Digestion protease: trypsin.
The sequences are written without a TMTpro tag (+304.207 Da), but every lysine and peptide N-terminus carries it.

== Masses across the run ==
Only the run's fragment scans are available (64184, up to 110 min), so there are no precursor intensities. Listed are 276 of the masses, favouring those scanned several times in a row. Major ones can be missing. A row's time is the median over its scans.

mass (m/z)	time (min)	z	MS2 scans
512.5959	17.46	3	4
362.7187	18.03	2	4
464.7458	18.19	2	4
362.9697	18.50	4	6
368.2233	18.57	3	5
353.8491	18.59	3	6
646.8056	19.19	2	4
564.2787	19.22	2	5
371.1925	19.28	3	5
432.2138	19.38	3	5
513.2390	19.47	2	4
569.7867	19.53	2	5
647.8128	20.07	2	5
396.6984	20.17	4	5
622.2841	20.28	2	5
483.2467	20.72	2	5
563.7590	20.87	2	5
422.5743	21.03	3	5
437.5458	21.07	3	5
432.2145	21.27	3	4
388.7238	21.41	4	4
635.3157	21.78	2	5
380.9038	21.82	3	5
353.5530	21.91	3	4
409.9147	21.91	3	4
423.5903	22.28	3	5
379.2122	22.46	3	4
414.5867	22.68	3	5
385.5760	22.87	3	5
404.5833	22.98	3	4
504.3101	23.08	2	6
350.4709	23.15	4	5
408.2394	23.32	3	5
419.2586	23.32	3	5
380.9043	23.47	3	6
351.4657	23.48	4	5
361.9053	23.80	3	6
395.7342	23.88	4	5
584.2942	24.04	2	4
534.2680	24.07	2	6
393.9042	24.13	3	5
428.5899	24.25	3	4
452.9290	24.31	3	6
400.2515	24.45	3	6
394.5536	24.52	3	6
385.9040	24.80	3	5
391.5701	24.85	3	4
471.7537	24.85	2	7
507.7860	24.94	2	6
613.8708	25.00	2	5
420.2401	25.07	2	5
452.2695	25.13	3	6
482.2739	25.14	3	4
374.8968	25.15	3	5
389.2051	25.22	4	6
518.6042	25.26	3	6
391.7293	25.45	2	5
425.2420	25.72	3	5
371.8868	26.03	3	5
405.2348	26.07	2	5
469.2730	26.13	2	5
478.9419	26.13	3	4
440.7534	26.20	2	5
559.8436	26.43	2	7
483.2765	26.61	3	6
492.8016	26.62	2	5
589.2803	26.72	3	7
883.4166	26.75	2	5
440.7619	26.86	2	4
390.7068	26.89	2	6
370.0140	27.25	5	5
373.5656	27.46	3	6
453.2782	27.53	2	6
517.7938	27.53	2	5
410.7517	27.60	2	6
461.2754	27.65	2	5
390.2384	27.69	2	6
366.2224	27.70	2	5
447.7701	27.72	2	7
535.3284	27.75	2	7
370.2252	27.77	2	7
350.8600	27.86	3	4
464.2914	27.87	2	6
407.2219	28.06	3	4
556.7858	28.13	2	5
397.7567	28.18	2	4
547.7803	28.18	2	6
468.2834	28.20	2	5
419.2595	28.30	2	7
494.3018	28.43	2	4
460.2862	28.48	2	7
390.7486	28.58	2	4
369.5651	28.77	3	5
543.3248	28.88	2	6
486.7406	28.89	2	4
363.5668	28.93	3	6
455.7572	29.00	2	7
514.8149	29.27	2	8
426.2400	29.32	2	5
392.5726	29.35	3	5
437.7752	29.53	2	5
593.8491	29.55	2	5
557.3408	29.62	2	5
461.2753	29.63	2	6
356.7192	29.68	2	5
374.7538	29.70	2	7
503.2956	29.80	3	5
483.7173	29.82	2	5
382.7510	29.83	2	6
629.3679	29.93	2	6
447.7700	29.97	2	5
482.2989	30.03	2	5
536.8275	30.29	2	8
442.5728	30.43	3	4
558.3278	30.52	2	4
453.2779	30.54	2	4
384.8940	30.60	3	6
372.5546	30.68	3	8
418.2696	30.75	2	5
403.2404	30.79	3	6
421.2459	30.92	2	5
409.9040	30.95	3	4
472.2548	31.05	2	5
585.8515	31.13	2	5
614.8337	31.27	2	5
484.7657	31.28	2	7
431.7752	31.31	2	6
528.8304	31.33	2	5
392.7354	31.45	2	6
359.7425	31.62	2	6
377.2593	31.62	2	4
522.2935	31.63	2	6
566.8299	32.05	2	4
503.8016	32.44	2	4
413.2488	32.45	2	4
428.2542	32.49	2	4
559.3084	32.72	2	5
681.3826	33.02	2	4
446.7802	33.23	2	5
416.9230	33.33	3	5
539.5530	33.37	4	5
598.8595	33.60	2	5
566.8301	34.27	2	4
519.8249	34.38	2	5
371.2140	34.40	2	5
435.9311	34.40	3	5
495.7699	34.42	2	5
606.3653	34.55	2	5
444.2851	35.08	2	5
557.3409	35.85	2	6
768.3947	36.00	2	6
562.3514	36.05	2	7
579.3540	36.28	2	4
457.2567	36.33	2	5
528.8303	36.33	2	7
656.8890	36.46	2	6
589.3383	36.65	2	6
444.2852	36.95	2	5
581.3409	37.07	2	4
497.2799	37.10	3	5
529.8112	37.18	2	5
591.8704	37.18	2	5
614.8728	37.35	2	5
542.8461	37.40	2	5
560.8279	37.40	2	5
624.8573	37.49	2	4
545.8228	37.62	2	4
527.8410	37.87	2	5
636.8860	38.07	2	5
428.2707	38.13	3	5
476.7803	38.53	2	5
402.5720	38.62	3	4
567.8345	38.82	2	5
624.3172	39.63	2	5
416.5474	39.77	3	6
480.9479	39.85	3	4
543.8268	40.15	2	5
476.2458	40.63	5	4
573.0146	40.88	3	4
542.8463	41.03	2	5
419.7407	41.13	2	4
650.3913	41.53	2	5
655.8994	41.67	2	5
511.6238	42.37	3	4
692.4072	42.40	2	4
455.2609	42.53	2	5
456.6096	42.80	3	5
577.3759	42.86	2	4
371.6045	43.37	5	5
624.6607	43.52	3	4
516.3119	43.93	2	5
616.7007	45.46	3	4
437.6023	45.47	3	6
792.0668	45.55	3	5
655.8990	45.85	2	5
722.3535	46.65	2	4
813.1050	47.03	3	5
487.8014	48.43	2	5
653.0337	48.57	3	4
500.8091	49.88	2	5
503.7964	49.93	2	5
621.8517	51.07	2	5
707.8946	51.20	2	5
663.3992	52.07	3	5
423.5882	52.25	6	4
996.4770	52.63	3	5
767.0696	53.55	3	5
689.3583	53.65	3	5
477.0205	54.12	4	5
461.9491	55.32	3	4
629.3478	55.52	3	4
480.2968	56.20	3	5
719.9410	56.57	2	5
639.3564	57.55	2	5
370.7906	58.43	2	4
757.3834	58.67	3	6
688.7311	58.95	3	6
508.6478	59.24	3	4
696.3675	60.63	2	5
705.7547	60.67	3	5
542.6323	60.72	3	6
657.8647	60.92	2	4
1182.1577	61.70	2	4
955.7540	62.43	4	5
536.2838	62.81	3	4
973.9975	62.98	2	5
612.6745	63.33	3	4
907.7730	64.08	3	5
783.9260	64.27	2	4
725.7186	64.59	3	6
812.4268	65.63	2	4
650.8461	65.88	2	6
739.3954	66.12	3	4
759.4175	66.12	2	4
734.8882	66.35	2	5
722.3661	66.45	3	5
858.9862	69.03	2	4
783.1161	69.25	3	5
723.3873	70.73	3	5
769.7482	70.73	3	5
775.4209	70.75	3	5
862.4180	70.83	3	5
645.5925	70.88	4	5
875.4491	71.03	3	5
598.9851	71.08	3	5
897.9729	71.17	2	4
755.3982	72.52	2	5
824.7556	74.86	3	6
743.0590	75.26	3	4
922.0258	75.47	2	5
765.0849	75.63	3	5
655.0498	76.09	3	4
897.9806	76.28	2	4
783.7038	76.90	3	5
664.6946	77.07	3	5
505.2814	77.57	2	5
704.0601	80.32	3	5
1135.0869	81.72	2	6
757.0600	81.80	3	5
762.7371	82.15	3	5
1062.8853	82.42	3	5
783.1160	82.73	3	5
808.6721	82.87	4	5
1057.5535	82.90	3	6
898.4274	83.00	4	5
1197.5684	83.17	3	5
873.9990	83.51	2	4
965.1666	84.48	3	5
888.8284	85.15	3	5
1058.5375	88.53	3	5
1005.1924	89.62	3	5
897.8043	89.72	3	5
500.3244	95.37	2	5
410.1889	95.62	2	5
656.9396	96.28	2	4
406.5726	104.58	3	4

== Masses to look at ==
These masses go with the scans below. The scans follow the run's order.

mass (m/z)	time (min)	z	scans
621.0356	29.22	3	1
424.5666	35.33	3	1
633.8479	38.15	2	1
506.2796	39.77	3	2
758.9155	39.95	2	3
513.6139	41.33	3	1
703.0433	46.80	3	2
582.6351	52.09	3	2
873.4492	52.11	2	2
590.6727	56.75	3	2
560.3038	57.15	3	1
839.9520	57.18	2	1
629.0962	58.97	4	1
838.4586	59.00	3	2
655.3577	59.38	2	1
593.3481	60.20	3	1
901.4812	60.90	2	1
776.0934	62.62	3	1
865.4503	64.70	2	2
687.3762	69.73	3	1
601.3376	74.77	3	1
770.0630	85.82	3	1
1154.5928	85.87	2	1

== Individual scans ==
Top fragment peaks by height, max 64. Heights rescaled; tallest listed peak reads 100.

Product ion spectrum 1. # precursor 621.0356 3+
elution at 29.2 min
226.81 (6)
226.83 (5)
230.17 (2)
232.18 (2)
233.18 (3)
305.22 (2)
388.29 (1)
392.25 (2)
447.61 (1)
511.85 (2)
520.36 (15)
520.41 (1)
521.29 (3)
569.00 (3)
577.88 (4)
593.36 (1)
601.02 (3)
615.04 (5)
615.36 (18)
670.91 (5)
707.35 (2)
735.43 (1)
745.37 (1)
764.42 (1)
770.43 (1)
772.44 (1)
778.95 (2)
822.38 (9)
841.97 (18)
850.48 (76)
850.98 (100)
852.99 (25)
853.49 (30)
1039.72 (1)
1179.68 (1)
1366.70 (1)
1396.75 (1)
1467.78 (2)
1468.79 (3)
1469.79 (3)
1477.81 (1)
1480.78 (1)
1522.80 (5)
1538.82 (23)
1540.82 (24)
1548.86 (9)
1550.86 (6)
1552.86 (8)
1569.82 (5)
Assigned peaks:
m/z 1039.72: y3 +KKR
m/z 520.36: y3++
m/z 577.88: y4++ +D
m/z 670.91: y6++ +GE
m/z 447.61: y6+++
m/z 735.43: y7++ +E
m/z 392.25: b1 +S
m/z 521.29: b2 +E
m/z 707.35: b4 +GE
m/z 822.38: b5 +D
m/z 511.85: y3-NH3++
m/z 615.04: p-H2O+++
m/z 615.36: p-NH3+++
m/z 305.22: whole tag
Top candidate: SEGEDKKR (highly likely)

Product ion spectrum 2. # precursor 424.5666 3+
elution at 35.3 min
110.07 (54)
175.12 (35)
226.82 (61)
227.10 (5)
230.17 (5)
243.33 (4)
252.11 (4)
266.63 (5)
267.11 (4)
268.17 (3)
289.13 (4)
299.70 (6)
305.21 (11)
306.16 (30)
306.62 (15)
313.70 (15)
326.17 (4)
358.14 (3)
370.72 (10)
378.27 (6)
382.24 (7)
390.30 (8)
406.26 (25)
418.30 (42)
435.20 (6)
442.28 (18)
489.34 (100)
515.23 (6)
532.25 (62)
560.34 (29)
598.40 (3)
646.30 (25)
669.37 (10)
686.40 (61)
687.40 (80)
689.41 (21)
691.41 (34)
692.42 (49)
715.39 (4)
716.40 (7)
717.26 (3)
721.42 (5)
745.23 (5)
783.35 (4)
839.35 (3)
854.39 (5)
Assigned peaks:
m/z 175.12: y1 +R
m/z 306.16: y2 +M
m/z 435.20: y3 +E
m/z 532.25: y4 +P
m/z 266.63: y4++
m/z 646.30: y5 +N
m/z 783.35: y6 +H
m/z 854.39: y7 +A
m/z 418.30: b1 +L
m/z 489.34: b2 +A
m/z 313.70: b3++ +H
m/z 370.72: b4++ +N
m/z 289.13: y2-NH3
m/z 515.23: y4-NH3
m/z 390.30: a1
m/z 598.40: a3
m/z 227.10: int(PE)
m/z 252.11: int(HN)
m/z 358.14: int(PEM)
m/z 110.07: immonium H
m/z 305.21: whole tag
Top candidate: LAHNPEMR (almost certain)

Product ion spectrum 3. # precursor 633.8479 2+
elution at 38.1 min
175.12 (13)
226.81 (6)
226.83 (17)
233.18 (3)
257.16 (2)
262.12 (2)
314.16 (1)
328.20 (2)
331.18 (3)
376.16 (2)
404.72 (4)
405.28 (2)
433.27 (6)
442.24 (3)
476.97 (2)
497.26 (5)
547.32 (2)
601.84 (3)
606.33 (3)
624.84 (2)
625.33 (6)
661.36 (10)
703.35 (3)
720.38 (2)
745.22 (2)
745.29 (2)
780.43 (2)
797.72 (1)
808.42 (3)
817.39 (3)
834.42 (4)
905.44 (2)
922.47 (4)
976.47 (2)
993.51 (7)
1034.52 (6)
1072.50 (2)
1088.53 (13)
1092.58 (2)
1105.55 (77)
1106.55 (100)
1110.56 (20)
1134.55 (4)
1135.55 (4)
Assigned peaks:
m/z 175.12: y1 +R
m/z 606.33: y5
m/z 720.38: y6 +N
m/z 834.42: y7 +N
m/z 433.27: b1 +Q
m/z 547.32: b2 +N
m/z 661.36: b3 +N
m/z 808.42: b4 +F
m/z 922.47: b5 +N
m/z 993.51: b6 +A
m/z 1092.58: b7 +V
m/z 257.16: y2-NH3
m/z 328.20: y3-NH3
m/z 442.24: y4-NH3
m/z 703.35: y6-NH3
m/z 817.39: y7-NH3
m/z 905.44: b5-NH3
m/z 976.47: b6-NH3
m/z 405.28: a1
m/z 780.43: a4
m/z 624.84: p-H2O++
m/z 625.33: p-NH3++
m/z 376.16: int(NNF)
Top candidate: QNNFNAVR (almost certain)

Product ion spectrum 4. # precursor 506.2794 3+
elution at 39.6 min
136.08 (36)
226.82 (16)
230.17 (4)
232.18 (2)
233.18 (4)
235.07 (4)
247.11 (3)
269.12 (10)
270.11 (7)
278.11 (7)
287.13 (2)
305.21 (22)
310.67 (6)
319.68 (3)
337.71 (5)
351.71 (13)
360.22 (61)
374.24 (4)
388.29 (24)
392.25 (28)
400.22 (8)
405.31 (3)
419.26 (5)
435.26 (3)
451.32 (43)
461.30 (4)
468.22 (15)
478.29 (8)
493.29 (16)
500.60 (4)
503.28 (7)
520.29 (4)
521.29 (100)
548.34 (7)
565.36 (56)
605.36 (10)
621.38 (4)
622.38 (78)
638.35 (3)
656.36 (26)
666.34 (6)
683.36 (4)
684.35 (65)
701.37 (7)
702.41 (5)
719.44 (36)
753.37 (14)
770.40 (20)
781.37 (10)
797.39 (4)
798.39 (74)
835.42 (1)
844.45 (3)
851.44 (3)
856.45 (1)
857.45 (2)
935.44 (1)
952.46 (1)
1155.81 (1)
Assigned peaks:
m/z 451.32: y1 +K
m/z 565.36: y2 +N
m/z 622.38: y3 +G
m/z 719.44: y4 +P
m/z 360.22: y4++
m/z 392.25: b1 +S
m/z 521.29: b2 +E
m/z 684.35: b3 +Y
m/z 798.39: b4 +N
m/z 952.46: b6 +PG
m/z 548.34: y2-NH3
m/z 605.36: y3-NH3
m/z 702.41: y4-NH3
m/z 351.71: y4-NH3++
m/z 503.28: b2-H2O
m/z 666.34: b3-H2O
m/z 781.37: b4-NH3
m/z 935.44: b6-NH3
m/z 493.29: a2
m/z 656.36: a3
m/z 770.40: a4
m/z 500.60: p-NH3+++
m/z 269.12: int(NPG)
m/z 278.11: int(YN)
m/z 136.08: immonium Y
m/z 305.21: whole tag
Top candidate: SEYNPGNK (almost certain)

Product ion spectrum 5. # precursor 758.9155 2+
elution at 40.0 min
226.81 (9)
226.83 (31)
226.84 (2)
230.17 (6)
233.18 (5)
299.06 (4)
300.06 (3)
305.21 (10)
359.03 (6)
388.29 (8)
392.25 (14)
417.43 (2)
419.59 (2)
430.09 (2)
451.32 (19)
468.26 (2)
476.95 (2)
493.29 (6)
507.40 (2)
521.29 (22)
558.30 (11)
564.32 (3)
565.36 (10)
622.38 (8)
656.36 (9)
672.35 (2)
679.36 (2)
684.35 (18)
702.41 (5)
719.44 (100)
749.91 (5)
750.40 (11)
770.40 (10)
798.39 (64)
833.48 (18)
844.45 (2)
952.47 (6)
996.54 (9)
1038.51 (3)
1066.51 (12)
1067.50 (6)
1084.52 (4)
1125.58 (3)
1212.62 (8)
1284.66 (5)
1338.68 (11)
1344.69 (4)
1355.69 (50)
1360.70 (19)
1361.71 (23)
The same neutral mass as scan 4, at another charge and at about the same time. The peaks in common include scan 4's b2, b3, b4, b6, y1, y2, y3 and y4.
Assigned peaks:
m/z 451.32: y1 +K
m/z 565.36: y2 +N
m/z 622.38: y3 +G
m/z 719.44: y4 +P
m/z 833.48: y5 +N
m/z 996.54: y6 +Y
m/z 1125.58: y7 +E
m/z 392.25: b1 +S
m/z 521.29: b2 +E
m/z 684.35: b3 +Y
m/z 798.39: b4 +N
m/z 952.47: b6 +PG
m/z 1066.51: b7 +N
m/z 702.41: y4-NH3
m/z 493.29: a2
m/z 656.36: a3
m/z 770.40: a4
m/z 1038.51: a7
m/z 749.91: p-H2O++
m/z 750.40: p-NH3++
m/z 305.21: whole tag
Top candidate: SEYNPGNK (almost certain)

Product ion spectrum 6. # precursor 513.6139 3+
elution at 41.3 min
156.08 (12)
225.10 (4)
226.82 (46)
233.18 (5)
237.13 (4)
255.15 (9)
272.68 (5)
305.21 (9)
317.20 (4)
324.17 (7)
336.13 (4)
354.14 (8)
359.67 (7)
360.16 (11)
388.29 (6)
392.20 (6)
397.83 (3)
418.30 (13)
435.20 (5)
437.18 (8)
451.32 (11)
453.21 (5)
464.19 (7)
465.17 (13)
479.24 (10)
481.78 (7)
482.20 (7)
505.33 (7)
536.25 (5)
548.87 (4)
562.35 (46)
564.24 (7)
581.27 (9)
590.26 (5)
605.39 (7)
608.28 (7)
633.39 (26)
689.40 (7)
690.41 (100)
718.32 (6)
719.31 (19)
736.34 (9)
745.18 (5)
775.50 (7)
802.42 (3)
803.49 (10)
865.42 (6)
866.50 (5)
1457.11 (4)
Assigned peaks:
m/z 156.08: y1 +H
m/z 255.15: y2 +V
m/z 392.20: y3 +H
m/z 479.24: y4 +S
m/z 608.28: y5 +E
m/z 736.34: y6 +Q
m/z 418.30: b1 +I
m/z 505.33: b2 +S
m/z 562.35: b3 +G
m/z 633.39: b4 +A
m/z 690.41: b5 +G
m/z 803.49: b6 +I
m/z 237.13: y2-H2O
m/z 590.26: y5-H2O
m/z 718.32: y6-H2O
m/z 719.31: y6-NH3
m/z 359.67: y6-H2O++
m/z 360.16: y6-NH3++
m/z 605.39: a4
m/z 775.50: a6
m/z 225.10: int(SH)
m/z 324.17: int(SHV)
m/z 336.13: int(ESH-H2O)
m/z 354.14: int(ESH)
m/z 453.21: int(ESHV)
m/z 482.20: int(QESH)
m/z 305.21: whole tag
Top candidate: ISGAGIQESHVH (almost certain)

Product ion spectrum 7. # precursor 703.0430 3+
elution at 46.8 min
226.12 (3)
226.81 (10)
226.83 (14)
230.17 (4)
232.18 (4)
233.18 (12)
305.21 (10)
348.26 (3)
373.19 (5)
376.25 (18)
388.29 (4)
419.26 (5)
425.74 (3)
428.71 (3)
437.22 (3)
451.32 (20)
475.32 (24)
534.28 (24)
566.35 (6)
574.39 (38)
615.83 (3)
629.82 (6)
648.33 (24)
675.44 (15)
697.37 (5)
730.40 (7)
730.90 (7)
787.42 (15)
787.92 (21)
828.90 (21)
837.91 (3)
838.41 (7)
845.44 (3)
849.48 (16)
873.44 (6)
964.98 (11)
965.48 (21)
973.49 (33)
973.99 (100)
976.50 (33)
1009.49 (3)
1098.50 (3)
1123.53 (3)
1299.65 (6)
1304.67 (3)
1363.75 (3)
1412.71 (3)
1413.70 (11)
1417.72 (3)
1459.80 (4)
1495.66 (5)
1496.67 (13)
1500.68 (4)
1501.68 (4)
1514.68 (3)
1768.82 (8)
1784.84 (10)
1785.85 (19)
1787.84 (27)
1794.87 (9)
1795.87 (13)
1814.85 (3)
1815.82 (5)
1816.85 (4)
Assigned peaks:
m/z 451.32: y1 +K
m/z 566.35: y2 +D
m/z 849.48: y4 +PW
m/z 1459.80: y10
m/z 730.40: y10++
m/z 787.42: y11++ +N
m/z 419.26: b1 +N
m/z 534.28: b2 +D
m/z 648.33: b3 +N
m/z 873.44: b5 +PQ
m/z 629.82: b9++
m/z 828.90: b12++ +PWD
m/z 845.44: a5
m/z 697.37: p-NH3+++
m/z 305.21: whole tag
m/z 730.90: y10++ isotope
m/z 787.92: y11++ isotope
Top candidate: NDNPQAASRPWDK (almost certain)

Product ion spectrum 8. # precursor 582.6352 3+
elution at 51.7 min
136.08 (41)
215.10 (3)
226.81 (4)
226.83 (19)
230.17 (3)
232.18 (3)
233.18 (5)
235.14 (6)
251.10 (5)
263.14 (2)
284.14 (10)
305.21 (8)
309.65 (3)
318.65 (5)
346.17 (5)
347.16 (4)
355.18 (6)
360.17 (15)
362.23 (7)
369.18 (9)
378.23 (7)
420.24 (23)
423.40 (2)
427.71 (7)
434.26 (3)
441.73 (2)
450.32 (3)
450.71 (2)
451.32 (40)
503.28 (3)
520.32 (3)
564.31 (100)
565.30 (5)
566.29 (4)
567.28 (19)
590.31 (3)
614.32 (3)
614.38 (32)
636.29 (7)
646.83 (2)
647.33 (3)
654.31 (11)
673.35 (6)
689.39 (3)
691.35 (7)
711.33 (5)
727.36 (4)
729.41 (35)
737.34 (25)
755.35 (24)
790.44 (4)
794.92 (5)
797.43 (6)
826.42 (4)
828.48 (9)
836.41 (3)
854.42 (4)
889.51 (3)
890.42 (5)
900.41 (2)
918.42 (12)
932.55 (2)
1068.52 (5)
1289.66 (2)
Assigned peaks:
m/z 451.32: y1 +K
m/z 614.38: y2 +Y
m/z 729.41: y3 +D
m/z 828.48: y4 +V
m/z 590.31: y7++ +STY
m/z 420.24: b1 +N(deam)
m/z 567.28: b2 +M(ox)
m/z 654.31: b3 +S
m/z 755.35: b4 +T
m/z 918.42: b5 +Y
m/z 503.28: b2-CH4SO
m/z 636.29: b3-H2O
m/z 691.35: b4-CH4SO
m/z 737.34: b4-H2O
m/z 854.42: b5-CH4SO
m/z 900.41: b5-H2O
m/z 1068.52: b7-CH4SO
m/z 727.36: a4
m/z 890.42: a5
m/z 215.10: int(VD)
m/z 235.14: int(YV-CO)
m/z 263.14: int(YV)
m/z 136.08: immonium Y
m/z 305.21: whole tag
Top candidate: N(deam)M(ox)STYVDYK (almost certain)

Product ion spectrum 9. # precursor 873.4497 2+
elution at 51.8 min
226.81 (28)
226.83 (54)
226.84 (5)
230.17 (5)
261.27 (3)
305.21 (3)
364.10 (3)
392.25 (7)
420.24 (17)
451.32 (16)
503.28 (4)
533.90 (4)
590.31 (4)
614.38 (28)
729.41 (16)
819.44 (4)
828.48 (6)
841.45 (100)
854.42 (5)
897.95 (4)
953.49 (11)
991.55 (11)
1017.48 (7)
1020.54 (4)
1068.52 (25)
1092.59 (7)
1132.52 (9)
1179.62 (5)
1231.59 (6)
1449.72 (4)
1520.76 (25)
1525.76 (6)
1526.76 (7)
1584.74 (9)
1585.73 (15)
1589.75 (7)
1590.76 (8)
The same neutral mass as scan 8, at another charge and at about the same time. Recurring here: scan 8's b1, y1, y2, y3, y4 and y7++.
Assigned peaks:
m/z 451.32: y1 +K
m/z 614.38: y2 +Y
m/z 729.41: y3 +D
m/z 828.48: y4 +V
m/z 991.55: y5 +Y
m/z 1092.59: y6 +T
m/z 1179.62: y7 +S
m/z 590.31: y7++
m/z 420.24: b1 +N(deam)
m/z 1017.48: b6
m/z 1132.52: b7 +D
m/z 503.28: b2-CH4SO
m/z 854.42: b5-CH4SO
m/z 953.49: b6-CH4SO
m/z 1068.52: b7-CH4SO
m/z 1231.59: b8-CH4SO
m/z 392.25: a1
m/z 841.45: p-CH4SO++
m/z 305.21: whole tag
Top candidate: N(deam)M(ox)STYVDYK (almost certain)

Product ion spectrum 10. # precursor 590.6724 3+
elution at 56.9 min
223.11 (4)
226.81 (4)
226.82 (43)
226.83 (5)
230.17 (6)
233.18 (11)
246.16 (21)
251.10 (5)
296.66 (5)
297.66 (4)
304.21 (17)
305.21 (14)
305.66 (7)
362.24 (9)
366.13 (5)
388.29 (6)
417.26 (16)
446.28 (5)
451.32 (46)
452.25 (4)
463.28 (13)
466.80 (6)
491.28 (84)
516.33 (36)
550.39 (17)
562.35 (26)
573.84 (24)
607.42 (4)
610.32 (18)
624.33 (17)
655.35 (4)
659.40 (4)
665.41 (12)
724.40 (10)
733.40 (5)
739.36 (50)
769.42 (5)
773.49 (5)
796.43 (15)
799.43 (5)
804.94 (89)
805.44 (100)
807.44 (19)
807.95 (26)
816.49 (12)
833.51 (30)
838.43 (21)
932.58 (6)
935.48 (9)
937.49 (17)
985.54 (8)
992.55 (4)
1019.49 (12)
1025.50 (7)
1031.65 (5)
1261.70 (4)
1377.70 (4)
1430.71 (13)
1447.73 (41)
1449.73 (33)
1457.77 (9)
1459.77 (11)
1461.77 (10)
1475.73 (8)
Assigned peaks:
m/z 607.42: y2 +KR
m/z 304.21: y2++
m/z 833.51: y4 +PE
m/z 417.26: y4++
m/z 932.58: y5 +V
m/z 466.80: y5++
m/z 1031.65: y6 +V
m/z 516.33: y6++
m/z 573.84: y7++ +D
m/z 1261.70: y8 +D
m/z 362.24: b1 +G
m/z 624.33: b3 +FD
m/z 739.36: b4 +D
m/z 838.43: b5 +V
m/z 937.49: b6 +V
m/z 816.49: y4-NH3
m/z 659.40: int(PEK)
m/z 305.21: whole tag
Top candidate: GFDDVVPEKR (almost certain)

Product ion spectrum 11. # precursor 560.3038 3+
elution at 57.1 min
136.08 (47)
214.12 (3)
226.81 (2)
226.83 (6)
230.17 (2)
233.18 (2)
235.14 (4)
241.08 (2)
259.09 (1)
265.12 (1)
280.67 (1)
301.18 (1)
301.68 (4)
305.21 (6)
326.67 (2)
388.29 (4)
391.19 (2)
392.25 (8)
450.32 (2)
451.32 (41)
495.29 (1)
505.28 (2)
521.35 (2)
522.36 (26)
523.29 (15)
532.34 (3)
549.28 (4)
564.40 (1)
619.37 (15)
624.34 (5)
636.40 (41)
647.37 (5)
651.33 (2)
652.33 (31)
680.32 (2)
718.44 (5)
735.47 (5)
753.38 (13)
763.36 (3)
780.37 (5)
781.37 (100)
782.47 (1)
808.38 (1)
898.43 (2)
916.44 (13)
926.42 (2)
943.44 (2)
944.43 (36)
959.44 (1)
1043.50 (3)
Assigned peaks:
m/z 451.32: y1 +K
m/z 522.36: y2 +A
m/z 636.40: y3 +N
m/z 735.47: y4 +V
m/z 392.25: b1 +S
m/z 523.29: b2 +M
m/z 652.33: b3 +E
m/z 781.37: b4 +E
m/z 944.43: b5 +Y
m/z 1043.50: b6 +V
m/z 619.37: y3-NH3
m/z 718.44: y4-NH3
m/z 505.28: b2-H2O
m/z 763.36: b4-H2O
m/z 926.42: b5-H2O
m/z 495.29: a2
m/z 624.34: a3
m/z 753.38: a4
m/z 916.44: a5
m/z 214.12: int(VN)
m/z 241.08: int(EE-H2O)
m/z 259.09: int(EE)
m/z 136.08: immonium Y
m/z 305.21: whole tag
Top candidate: SMEEYVNAK (almost certain)

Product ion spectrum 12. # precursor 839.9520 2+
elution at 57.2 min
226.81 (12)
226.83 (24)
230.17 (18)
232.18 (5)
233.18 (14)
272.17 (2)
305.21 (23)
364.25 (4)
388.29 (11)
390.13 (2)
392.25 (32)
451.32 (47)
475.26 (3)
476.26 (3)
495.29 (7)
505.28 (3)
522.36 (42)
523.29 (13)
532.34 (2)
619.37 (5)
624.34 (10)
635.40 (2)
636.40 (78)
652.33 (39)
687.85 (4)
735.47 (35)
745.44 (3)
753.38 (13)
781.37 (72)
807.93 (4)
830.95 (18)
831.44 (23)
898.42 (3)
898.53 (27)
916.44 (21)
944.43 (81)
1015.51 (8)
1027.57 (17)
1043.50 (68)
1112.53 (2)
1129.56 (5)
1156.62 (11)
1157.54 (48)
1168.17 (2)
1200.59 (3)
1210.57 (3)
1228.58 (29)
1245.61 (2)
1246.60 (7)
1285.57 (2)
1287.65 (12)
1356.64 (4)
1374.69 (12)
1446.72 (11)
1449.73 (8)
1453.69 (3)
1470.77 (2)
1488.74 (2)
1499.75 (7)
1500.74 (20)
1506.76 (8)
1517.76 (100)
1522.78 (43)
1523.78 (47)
The same neutral mass as scan 11, in a different charge state and at about the same time. Recurring here: scan 11's b3, b4, b5, b6, y1, y2, y3 and y4.
Assigned peaks:
m/z 451.32: y1 +K
m/z 522.36: y2 +A
m/z 636.40: y3 +N
m/z 735.47: y4 +V
m/z 898.53: y5 +Y
m/z 1027.57: y6 +E
m/z 1156.62: y7 +E
m/z 1287.65: y8 +M
m/z 392.25: b1 +S
m/z 523.29: b2 +M
m/z 652.33: b3 +E
m/z 781.37: b4 +E
m/z 944.43: b5 +Y
m/z 1043.50: b6 +V
m/z 1157.54: b7 +N
m/z 1228.58: b8 +A
m/z 619.37: y3-NH3
m/z 505.28: b2-H2O
m/z 1210.57: b8-H2O
m/z 364.25: a1
m/z 495.29: a2
m/z 624.34: a3
m/z 753.38: a4
m/z 916.44: a5
m/z 1015.51: a6
m/z 1129.56: a7
m/z 1200.59: a8
m/z 830.95: p-H2O++
m/z 831.44: p-NH3++
m/z 390.13: int(MEE)
m/z 305.21: whole tag
Top candidate: SMEEYVNAK (almost certain)

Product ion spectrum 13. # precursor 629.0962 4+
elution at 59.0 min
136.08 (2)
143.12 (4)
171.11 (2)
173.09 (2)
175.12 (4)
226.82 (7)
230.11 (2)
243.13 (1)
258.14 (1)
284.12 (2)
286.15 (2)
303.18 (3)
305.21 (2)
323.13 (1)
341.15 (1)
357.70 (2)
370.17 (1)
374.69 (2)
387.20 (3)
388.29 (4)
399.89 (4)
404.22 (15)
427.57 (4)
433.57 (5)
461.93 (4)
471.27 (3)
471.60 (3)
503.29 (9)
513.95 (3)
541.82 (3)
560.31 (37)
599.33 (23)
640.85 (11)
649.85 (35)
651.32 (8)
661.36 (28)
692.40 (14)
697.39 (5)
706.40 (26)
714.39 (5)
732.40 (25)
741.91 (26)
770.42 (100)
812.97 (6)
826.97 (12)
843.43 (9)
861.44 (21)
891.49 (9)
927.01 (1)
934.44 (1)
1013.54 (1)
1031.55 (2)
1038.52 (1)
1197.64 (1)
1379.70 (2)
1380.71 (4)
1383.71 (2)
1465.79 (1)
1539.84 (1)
Assigned peaks:
m/z 175.12: y1 +R
m/z 303.18: y2 +Q
m/z 404.22: y3 +T
m/z 503.29: y4 +V
m/z 560.31: y5 +G
m/z 661.36: y6 +T
m/z 732.40: y7 +A
m/z 861.44: y8 +E
m/z 1031.55: y10 +GI
m/z 541.82: b6++
m/z 1197.64: b7 +D
m/z 599.33: b7++
m/z 399.89: b7+++
m/z 649.85: b8++ +T
m/z 433.57: b8+++
m/z 706.40: b9++ +L
m/z 471.27: b9+++
m/z 741.91: b10++ +A
m/z 1539.84: b11 +G
m/z 770.42: b11++
m/z 513.95: b11+++
m/z 826.97: b12++ +I
m/z 891.49: b13++ +E
m/z 927.01: b14++ +A
m/z 286.15: y2-NH3
m/z 387.20: y3-NH3
m/z 714.39: y7-H2O
m/z 357.70: y7-H2O++
m/z 843.43: y8-H2O
m/z 1013.54: y10-H2O
m/z 640.85: b8-H2O++
m/z 697.39: b9-H2O++
m/z 1465.79: b10-NH3
m/z 143.12: int(GI-CO)
m/z 171.11: int(GI)
m/z 173.09: int(AT)
m/z 230.11: int(TQ)
m/z 243.13: int(IE)
m/z 258.14: int(TGV)
m/z 305.21: whole tag
m/z 471.60: b9+++ isotope
Top candidate: IIREHEDTLAGIEATGVTQR (almost certain)

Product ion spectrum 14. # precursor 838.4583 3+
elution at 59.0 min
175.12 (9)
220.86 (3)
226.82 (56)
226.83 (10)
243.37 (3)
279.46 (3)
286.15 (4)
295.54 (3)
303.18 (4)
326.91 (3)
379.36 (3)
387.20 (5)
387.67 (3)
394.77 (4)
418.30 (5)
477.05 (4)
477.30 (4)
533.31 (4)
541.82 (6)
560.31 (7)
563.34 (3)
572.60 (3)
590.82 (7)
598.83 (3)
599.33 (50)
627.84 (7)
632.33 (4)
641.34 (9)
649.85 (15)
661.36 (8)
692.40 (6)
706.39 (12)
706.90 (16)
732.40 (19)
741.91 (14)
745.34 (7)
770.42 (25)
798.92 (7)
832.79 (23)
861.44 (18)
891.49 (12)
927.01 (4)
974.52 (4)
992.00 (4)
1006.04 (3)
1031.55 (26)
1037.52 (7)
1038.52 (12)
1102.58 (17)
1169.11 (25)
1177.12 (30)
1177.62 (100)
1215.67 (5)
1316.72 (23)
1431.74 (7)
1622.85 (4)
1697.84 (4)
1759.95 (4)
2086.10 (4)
Same neutral mass as scan 13, in a different charge state and at about the same time. The peaks in common include that scan's b14++, y1, y2, y5, y6, y7, y8 and y10.
Assigned peaks:
m/z 175.12: y1 +R
m/z 303.18: y2 +Q
m/z 560.31: y5 +GVT
m/z 661.36: y6 +T
m/z 732.40: y7 +A
m/z 861.44: y8 +E
m/z 974.52: y9 +I
m/z 1031.55: y10 +G
m/z 1102.58: y11 +A
m/z 1215.67: y12 +L
m/z 1316.72: y13 +T
m/z 1431.74: y14 +D
m/z 1697.84: y16 +HE
m/z 992.00: y18++ +RE
m/z 418.30: b1 +I
m/z 477.30: b5++
m/z 541.82: b6++ +E
m/z 599.33: b7++ +D
m/z 649.85: b8++ +T
m/z 706.39: b9++ +L
m/z 741.91: b10++ +A
m/z 770.42: b11++ +G
m/z 891.49: b13++ +IE
m/z 927.01: b14++ +A
m/z 1006.04: b16++ +TG
m/z 286.15: y2-NH3
m/z 387.20: y3-NH3
m/z 533.31: b6-NH3++
m/z 590.82: b7-NH3++
m/z 641.34: b8-NH3++
m/z 706.90: b9++ isotope
Top candidate: IIREHEDTLAGIEATGVTQR (almost certain)

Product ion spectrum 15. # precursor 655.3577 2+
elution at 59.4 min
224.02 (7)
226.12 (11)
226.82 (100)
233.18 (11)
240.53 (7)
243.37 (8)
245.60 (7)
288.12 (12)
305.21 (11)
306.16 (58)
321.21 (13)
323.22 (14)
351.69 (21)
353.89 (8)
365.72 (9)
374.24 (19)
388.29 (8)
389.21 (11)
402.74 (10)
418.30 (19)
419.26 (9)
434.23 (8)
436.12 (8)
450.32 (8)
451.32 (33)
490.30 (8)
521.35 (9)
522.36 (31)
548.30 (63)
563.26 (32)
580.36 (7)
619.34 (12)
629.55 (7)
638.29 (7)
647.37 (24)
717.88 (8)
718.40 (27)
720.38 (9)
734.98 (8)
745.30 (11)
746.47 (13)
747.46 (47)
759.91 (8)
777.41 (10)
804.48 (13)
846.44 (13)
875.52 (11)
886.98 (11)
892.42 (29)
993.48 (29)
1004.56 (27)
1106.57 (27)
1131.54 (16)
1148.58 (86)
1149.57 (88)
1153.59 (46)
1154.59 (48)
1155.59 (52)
Assigned peaks:
m/z 306.16: y2 +MR
m/z 563.26: y5 +GAE
m/z 892.42: y8 +SIE
m/z 418.30: b1 +L
m/z 747.46: b4 +SIE
m/z 804.48: b5 +G
m/z 875.52: b6 +A
m/z 1004.56: b7 +E
m/z 305.21: whole tag
Top candidate: LSIEGAEMR (highly likely)
Looks chimeric with: QDTAGSELLPQAK (3+, m/z 656.04): y1 451.32, y2 522.36, b2 548.30, b4 720.38, b5 777.41, b7 993.48, b8 1106.57

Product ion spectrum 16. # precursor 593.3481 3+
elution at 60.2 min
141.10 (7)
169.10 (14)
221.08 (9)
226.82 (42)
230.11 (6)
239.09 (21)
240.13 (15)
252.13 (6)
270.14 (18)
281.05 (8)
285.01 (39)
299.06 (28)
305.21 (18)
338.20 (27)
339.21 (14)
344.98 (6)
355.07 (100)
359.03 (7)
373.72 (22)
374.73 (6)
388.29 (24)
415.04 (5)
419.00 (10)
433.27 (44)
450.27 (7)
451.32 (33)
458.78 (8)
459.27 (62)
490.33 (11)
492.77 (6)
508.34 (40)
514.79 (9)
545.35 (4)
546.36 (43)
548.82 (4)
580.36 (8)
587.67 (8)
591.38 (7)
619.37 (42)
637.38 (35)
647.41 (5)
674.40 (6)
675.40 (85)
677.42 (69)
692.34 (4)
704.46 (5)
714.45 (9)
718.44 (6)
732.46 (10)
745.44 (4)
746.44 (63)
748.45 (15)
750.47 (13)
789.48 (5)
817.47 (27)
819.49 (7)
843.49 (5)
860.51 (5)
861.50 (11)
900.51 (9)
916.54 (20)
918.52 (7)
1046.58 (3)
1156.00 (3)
Assigned peaks:
m/z 451.32: y1 +K
m/z 508.34: y2 +G
m/z 619.37: y3 +E(-h2o)
m/z 732.46: y4 +L
m/z 860.51: y5 +Q
m/z 433.27: b1 +Q
m/z 546.36: b2 +L
m/z 675.40: b3 +E
m/z 746.44: b4 +A
m/z 817.47: b5 +A
m/z 918.52: b6 +T
m/z 1046.58: b7 +Q
m/z 490.33: y2-H2O
m/z 714.45: y4-H2O
m/z 843.49: y5-NH3
m/z 900.51: b6-H2O
m/z 647.41: a3
m/z 718.44: a4
m/z 789.48: a5
m/z 587.67: p-NH3+++
m/z 305.21: whole tag
Top candidate: QLEAATQLE(-h2o)GK (about even); else QLEAAT(-h2o)QLEGK (less likely)

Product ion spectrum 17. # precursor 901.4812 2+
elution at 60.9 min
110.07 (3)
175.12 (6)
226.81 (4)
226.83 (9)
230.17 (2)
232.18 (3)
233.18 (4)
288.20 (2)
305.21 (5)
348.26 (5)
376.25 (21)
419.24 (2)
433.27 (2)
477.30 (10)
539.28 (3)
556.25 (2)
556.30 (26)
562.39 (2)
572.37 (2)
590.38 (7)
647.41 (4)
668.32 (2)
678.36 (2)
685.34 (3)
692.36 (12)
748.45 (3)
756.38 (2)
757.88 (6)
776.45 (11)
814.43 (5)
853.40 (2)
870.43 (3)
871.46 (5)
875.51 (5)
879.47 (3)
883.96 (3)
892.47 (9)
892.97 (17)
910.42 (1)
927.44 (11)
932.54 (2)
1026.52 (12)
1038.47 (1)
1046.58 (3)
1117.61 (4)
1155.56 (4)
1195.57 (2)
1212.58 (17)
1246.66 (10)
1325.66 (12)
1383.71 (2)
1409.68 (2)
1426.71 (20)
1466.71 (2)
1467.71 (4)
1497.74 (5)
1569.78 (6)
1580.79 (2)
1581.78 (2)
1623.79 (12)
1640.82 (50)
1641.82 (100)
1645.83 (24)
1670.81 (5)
Assigned peaks:
m/z 175.12: y1 +R
m/z 288.20: y2 +L
m/z 419.24: y3 +M
m/z 556.30: y4 +H
m/z 685.34: y5 +E
m/z 756.38: y6 +A
m/z 870.43: y7 +N
m/z 927.44: y8 +G
m/z 1026.52: y9 +V
m/z 1155.56: y10 +E
m/z 1212.58: y11 +G
m/z 1325.66: y12 +L
m/z 1426.71: y13 +T
m/z 376.25: b1 +A
m/z 477.30: b2 +T
m/z 590.38: b3 +L
m/z 647.41: b4 +G
m/z 776.45: b5 +E
m/z 875.51: b6 +V
m/z 932.54: b7 +G
m/z 1046.58: b8 +N
m/z 1117.61: b9 +A
m/z 1246.66: b10 +E
m/z 1383.71: b11 +H
m/z 692.36: b11++
m/z 757.88: b12++ +M
m/z 814.43: b13++ +L
m/z 539.28: y4-NH3
m/z 668.32: y5-NH3
m/z 853.40: y7-NH3
m/z 910.42: y8-NH3
m/z 1409.68: y13-NH3
m/z 572.37: b3-H2O
m/z 1497.74: b12-NH3
m/z 348.26: a1
m/z 562.39: a3
m/z 748.45: a5
m/z 892.47: p-H2O++
m/z 892.97: p-NH3++
m/z 110.07: immonium H
m/z 305.21: whole tag
Top candidate: ATLGEVGNAEHMLR (almost certain)

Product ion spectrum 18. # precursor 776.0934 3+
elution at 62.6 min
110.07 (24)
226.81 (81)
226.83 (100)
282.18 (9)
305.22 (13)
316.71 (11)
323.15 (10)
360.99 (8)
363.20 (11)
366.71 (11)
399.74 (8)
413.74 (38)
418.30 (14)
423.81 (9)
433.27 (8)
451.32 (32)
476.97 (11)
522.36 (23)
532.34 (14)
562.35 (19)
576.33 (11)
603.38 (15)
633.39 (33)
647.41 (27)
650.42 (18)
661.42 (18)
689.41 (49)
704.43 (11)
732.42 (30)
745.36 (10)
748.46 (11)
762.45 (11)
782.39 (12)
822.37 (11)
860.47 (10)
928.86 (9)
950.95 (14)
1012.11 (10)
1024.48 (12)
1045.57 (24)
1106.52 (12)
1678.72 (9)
Assigned peaks:
m/z 451.32: y1 +K
m/z 522.36: y2 +A
m/z 650.42: y3 +Q
m/z 418.30: b1 +L
m/z 532.34: b2 +N
m/z 603.38: b3 +A
m/z 732.42: b4 +E
m/z 860.47: b5 +Q
m/z 1045.57: b7 +GQ
m/z 633.39: y3-NH3
m/z 704.43: a4
m/z 305.22: whole tag
Top candidate: LNAEQGQFQNEIQAK (almost certain)

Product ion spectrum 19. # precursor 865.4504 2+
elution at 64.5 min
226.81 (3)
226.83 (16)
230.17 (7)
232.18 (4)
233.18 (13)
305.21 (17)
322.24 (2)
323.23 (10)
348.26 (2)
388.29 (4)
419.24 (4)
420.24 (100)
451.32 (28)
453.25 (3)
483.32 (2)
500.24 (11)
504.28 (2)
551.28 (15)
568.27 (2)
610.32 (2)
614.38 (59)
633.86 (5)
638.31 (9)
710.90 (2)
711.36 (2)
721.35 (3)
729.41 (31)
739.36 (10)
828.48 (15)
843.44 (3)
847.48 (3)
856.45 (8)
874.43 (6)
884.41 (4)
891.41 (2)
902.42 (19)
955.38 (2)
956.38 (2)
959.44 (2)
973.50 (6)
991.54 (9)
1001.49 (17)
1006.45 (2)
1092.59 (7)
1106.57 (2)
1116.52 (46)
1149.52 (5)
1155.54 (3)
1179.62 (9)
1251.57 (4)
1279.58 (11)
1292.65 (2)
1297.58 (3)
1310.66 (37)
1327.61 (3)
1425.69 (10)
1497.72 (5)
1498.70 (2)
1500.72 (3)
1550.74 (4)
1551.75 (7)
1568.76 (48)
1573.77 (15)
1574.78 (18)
Compared with scan 8, the neutral mass is about 16.00 Da lighter. Recurring here: scan 8's b1, y1, y2, y3 and y4. Moved by the same mass: that scan's b2 to 551.28, b3 to 638.31, b4 to 739.36, b5 to 902.42.
Assigned peaks:
m/z 451.32: y1 +K
m/z 614.38: y2 +Y
m/z 729.41: y3 +D
m/z 828.48: y4 +V
m/z 991.54: y5 +Y
m/z 1092.59: y6 +T
m/z 1179.62: y7 +S
m/z 1310.66: y8 +M
m/z 420.24: b1 +N(deam)
m/z 551.28: b2 +M
m/z 638.31: b3 +S
m/z 739.36: b4 +T
m/z 902.42: b5 +Y
m/z 1001.49: b6 +V
m/z 1116.52: b7 +D
m/z 1279.58: b8 +Y
m/z 1292.65: y8-H2O
m/z 721.35: b4-H2O
m/z 884.41: b5-H2O
m/z 610.32: a3
m/z 711.36: a4
m/z 874.43: a5
m/z 973.50: a6
m/z 856.45: p-H2O++
m/z 305.21: whole tag
Top candidate: N(deam)MSTYVDYK (almost certain)

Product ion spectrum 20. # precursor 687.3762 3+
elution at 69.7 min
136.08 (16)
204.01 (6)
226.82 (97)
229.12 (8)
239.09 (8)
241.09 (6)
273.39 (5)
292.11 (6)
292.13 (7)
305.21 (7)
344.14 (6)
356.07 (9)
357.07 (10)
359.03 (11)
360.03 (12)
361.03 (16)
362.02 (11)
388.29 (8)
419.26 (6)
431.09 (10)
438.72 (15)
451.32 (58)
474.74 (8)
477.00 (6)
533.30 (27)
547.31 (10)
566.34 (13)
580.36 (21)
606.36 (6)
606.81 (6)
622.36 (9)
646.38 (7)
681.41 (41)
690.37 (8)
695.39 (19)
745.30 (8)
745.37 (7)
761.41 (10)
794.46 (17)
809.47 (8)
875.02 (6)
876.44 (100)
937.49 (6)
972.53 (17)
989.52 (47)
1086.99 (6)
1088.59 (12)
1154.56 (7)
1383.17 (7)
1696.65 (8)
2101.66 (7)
Assigned peaks:
m/z 451.32: y1 +K
m/z 580.36: y2 +E
m/z 681.41: y3 +T
m/z 809.47: y4 +Q
m/z 972.53: y5 +Y
m/z 419.26: b1 +N
m/z 533.30: b2 +N
m/z 646.38: b3 +L
m/z 761.41: b4 +D
m/z 876.44: b5 +N(deam)
m/z 989.52: b6 +L
m/z 1088.59: b7 +V
m/z 229.12: int(LD)
m/z 292.13: int(YQ)
m/z 344.14: int(LDN(deam))
m/z 136.08: immonium Y
m/z 305.21: whole tag
Top candidate: NNLDN(deam)LVYQTEK (almost certain)

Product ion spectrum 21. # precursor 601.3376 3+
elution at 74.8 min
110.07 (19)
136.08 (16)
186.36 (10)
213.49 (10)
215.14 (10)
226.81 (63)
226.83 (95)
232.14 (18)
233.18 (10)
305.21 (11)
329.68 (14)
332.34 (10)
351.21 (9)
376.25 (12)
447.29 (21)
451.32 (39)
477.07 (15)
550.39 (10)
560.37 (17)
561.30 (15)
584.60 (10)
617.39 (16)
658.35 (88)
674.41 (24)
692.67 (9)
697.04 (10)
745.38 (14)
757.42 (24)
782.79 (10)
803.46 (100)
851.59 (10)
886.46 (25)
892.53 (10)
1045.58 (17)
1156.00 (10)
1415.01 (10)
Assigned peaks:
m/z 232.14: y2 +GR
m/z 561.30: y5 +TLD
m/z 658.35: y6 +P
m/z 329.68: y6++
m/z 757.42: y7 +V
m/z 886.46: y8 +E
m/z 376.25: b1 +A
m/z 447.29: b2 +A
m/z 560.37: b3 +L
m/z 617.39: b4 +G
m/z 674.41: b5 +G
m/z 803.46: b6 +E
m/z 1045.58: b8 +IE
m/z 215.14: int(TL)
m/z 305.21: whole tag
Top candidate: AALGGEIEVPTLDGR (almost certain)

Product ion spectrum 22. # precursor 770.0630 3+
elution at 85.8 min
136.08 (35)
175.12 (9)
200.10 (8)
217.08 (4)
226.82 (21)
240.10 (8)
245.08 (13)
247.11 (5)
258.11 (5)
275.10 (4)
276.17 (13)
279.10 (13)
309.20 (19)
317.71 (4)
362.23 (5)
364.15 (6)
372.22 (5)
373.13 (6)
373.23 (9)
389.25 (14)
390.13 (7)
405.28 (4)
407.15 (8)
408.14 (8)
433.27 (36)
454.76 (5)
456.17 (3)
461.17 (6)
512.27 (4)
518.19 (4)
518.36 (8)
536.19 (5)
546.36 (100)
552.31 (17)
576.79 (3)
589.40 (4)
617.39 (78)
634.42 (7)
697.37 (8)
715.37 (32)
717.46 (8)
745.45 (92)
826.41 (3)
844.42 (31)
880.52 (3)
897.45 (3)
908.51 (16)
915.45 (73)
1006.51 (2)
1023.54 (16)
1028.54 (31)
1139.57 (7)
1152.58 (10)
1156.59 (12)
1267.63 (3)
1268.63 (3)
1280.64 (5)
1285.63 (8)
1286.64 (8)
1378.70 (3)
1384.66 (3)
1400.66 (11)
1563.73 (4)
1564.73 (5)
Assigned peaks:
m/z 175.12: y1 +R
m/z 276.17: y2 +T
m/z 389.25: y3 +L
m/z 552.31: y4 +Y
m/z 715.37: y5 +Y
m/z 844.42: y6 +E
m/z 915.45: y7 +A
m/z 1028.54: y8 +L
m/z 1156.59: y9 +Q
m/z 1285.63: y10 +E
m/z 1400.66: y11 +D
m/z 1563.73: y12 +Y
m/z 362.23: b1 +G
m/z 433.27: b2 +A
m/z 546.36: b3 +L
m/z 617.39: b4 +A
m/z 745.45: b5 +Q
m/z 908.51: b6 +Y
m/z 1023.54: b7 +D
m/z 1152.58: b8 +E
m/z 1280.64: b9 +Q
m/z 372.22: y3-NH3
m/z 697.37: y5-H2O
m/z 826.41: y6-H2O
m/z 897.45: y7-H2O
m/z 1139.57: y9-NH3
m/z 1267.63: y10-H2O
m/z 1006.51: b7-NH3
m/z 405.28: a2
m/z 518.36: a3
m/z 589.40: a4
m/z 717.46: a5
m/z 880.52: a6
m/z 200.10: int(AQ)
m/z 217.08: int(DE-CO)
m/z 240.10: int(EQ-H2O)
m/z 245.08: int(DE)
m/z 258.11: int(EQ)
m/z 279.10: int(YD)
m/z 364.15: int(AEY)
m/z 373.13: int(DEQ)
m/z 390.13: int(YDE-H2O)
m/z 407.15: int(QYD)
m/z 408.14: int(YDE)
m/z 456.17: int(EYY)
m/z 536.19: int(QYDE)
m/z 136.08: immonium Y
m/z 1268.63: y10-H2O isotope
m/z 1286.64: y10 isotope
m/z 1564.73: y12 isotope
Top candidate: GALAQYDEQLAEYYLTR (almost certain)

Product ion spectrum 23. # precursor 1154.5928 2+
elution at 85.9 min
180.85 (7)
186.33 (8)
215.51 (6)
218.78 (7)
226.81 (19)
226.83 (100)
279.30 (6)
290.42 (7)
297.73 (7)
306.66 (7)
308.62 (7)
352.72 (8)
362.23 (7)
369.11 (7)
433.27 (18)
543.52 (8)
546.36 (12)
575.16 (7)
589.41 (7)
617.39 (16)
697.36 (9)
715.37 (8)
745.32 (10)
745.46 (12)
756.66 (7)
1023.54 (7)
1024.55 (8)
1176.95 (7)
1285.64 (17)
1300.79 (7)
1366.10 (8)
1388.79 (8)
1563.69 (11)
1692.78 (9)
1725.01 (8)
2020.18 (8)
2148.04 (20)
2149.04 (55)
Same neutral mass as scan 22, at another charge and at about the same time. Recurring here: that scan's b1, b2, b3, b4, b5, b7, y5 and y10.
Assigned peaks:
m/z 715.37: y5
m/z 1285.64: y10
m/z 362.23: b1 +G
m/z 433.27: b2 +A
m/z 546.36: b3 +L
m/z 617.39: b4 +A
m/z 745.46: b5 +Q
m/z 1023.54: b7 +YD
m/z 697.36: y5-H2O
m/z 1024.55: b7 isotope
Top candidate: GALAQYDEQLAEYYLTR (highly likely)

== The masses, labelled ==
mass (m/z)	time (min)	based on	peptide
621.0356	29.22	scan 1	SEGEDKKR
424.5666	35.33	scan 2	LAHNPEMR
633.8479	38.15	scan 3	QNNFNAVR
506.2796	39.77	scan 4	SEYNPGNK
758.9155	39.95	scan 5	SEYNPGNK
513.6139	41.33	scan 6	ISGAGIQESHVH
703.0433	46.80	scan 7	NDNPQAASRPWDK
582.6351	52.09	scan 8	N(deam)M(ox)STYVDYK
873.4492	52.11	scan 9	N(deam)M(ox)STYVDYK
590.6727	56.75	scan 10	GFDDVVPEKR
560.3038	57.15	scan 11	SMEEYVNAK
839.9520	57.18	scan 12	SMEEYVNAK
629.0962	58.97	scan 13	IIREHEDTLAGIEATGVTQR
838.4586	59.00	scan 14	IIREHEDTLAGIEATGVTQR
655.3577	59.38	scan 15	LSIEGAEMR
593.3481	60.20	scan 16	QLEAATQLE(-h2o)GK (only a guess)
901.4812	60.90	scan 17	ATLGEVGNAEHMLR
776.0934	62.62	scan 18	LNAEQGQFQNEIQAK
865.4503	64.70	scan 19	N(deam)MSTYVDYK
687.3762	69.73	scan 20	NNLDN(deam)LVYQTEK
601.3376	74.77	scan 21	AALGGEIEVPTLDGR
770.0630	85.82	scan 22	GALAQYDEQLAEYYLTR
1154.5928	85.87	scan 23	GALAQYDEQLAEYYLTR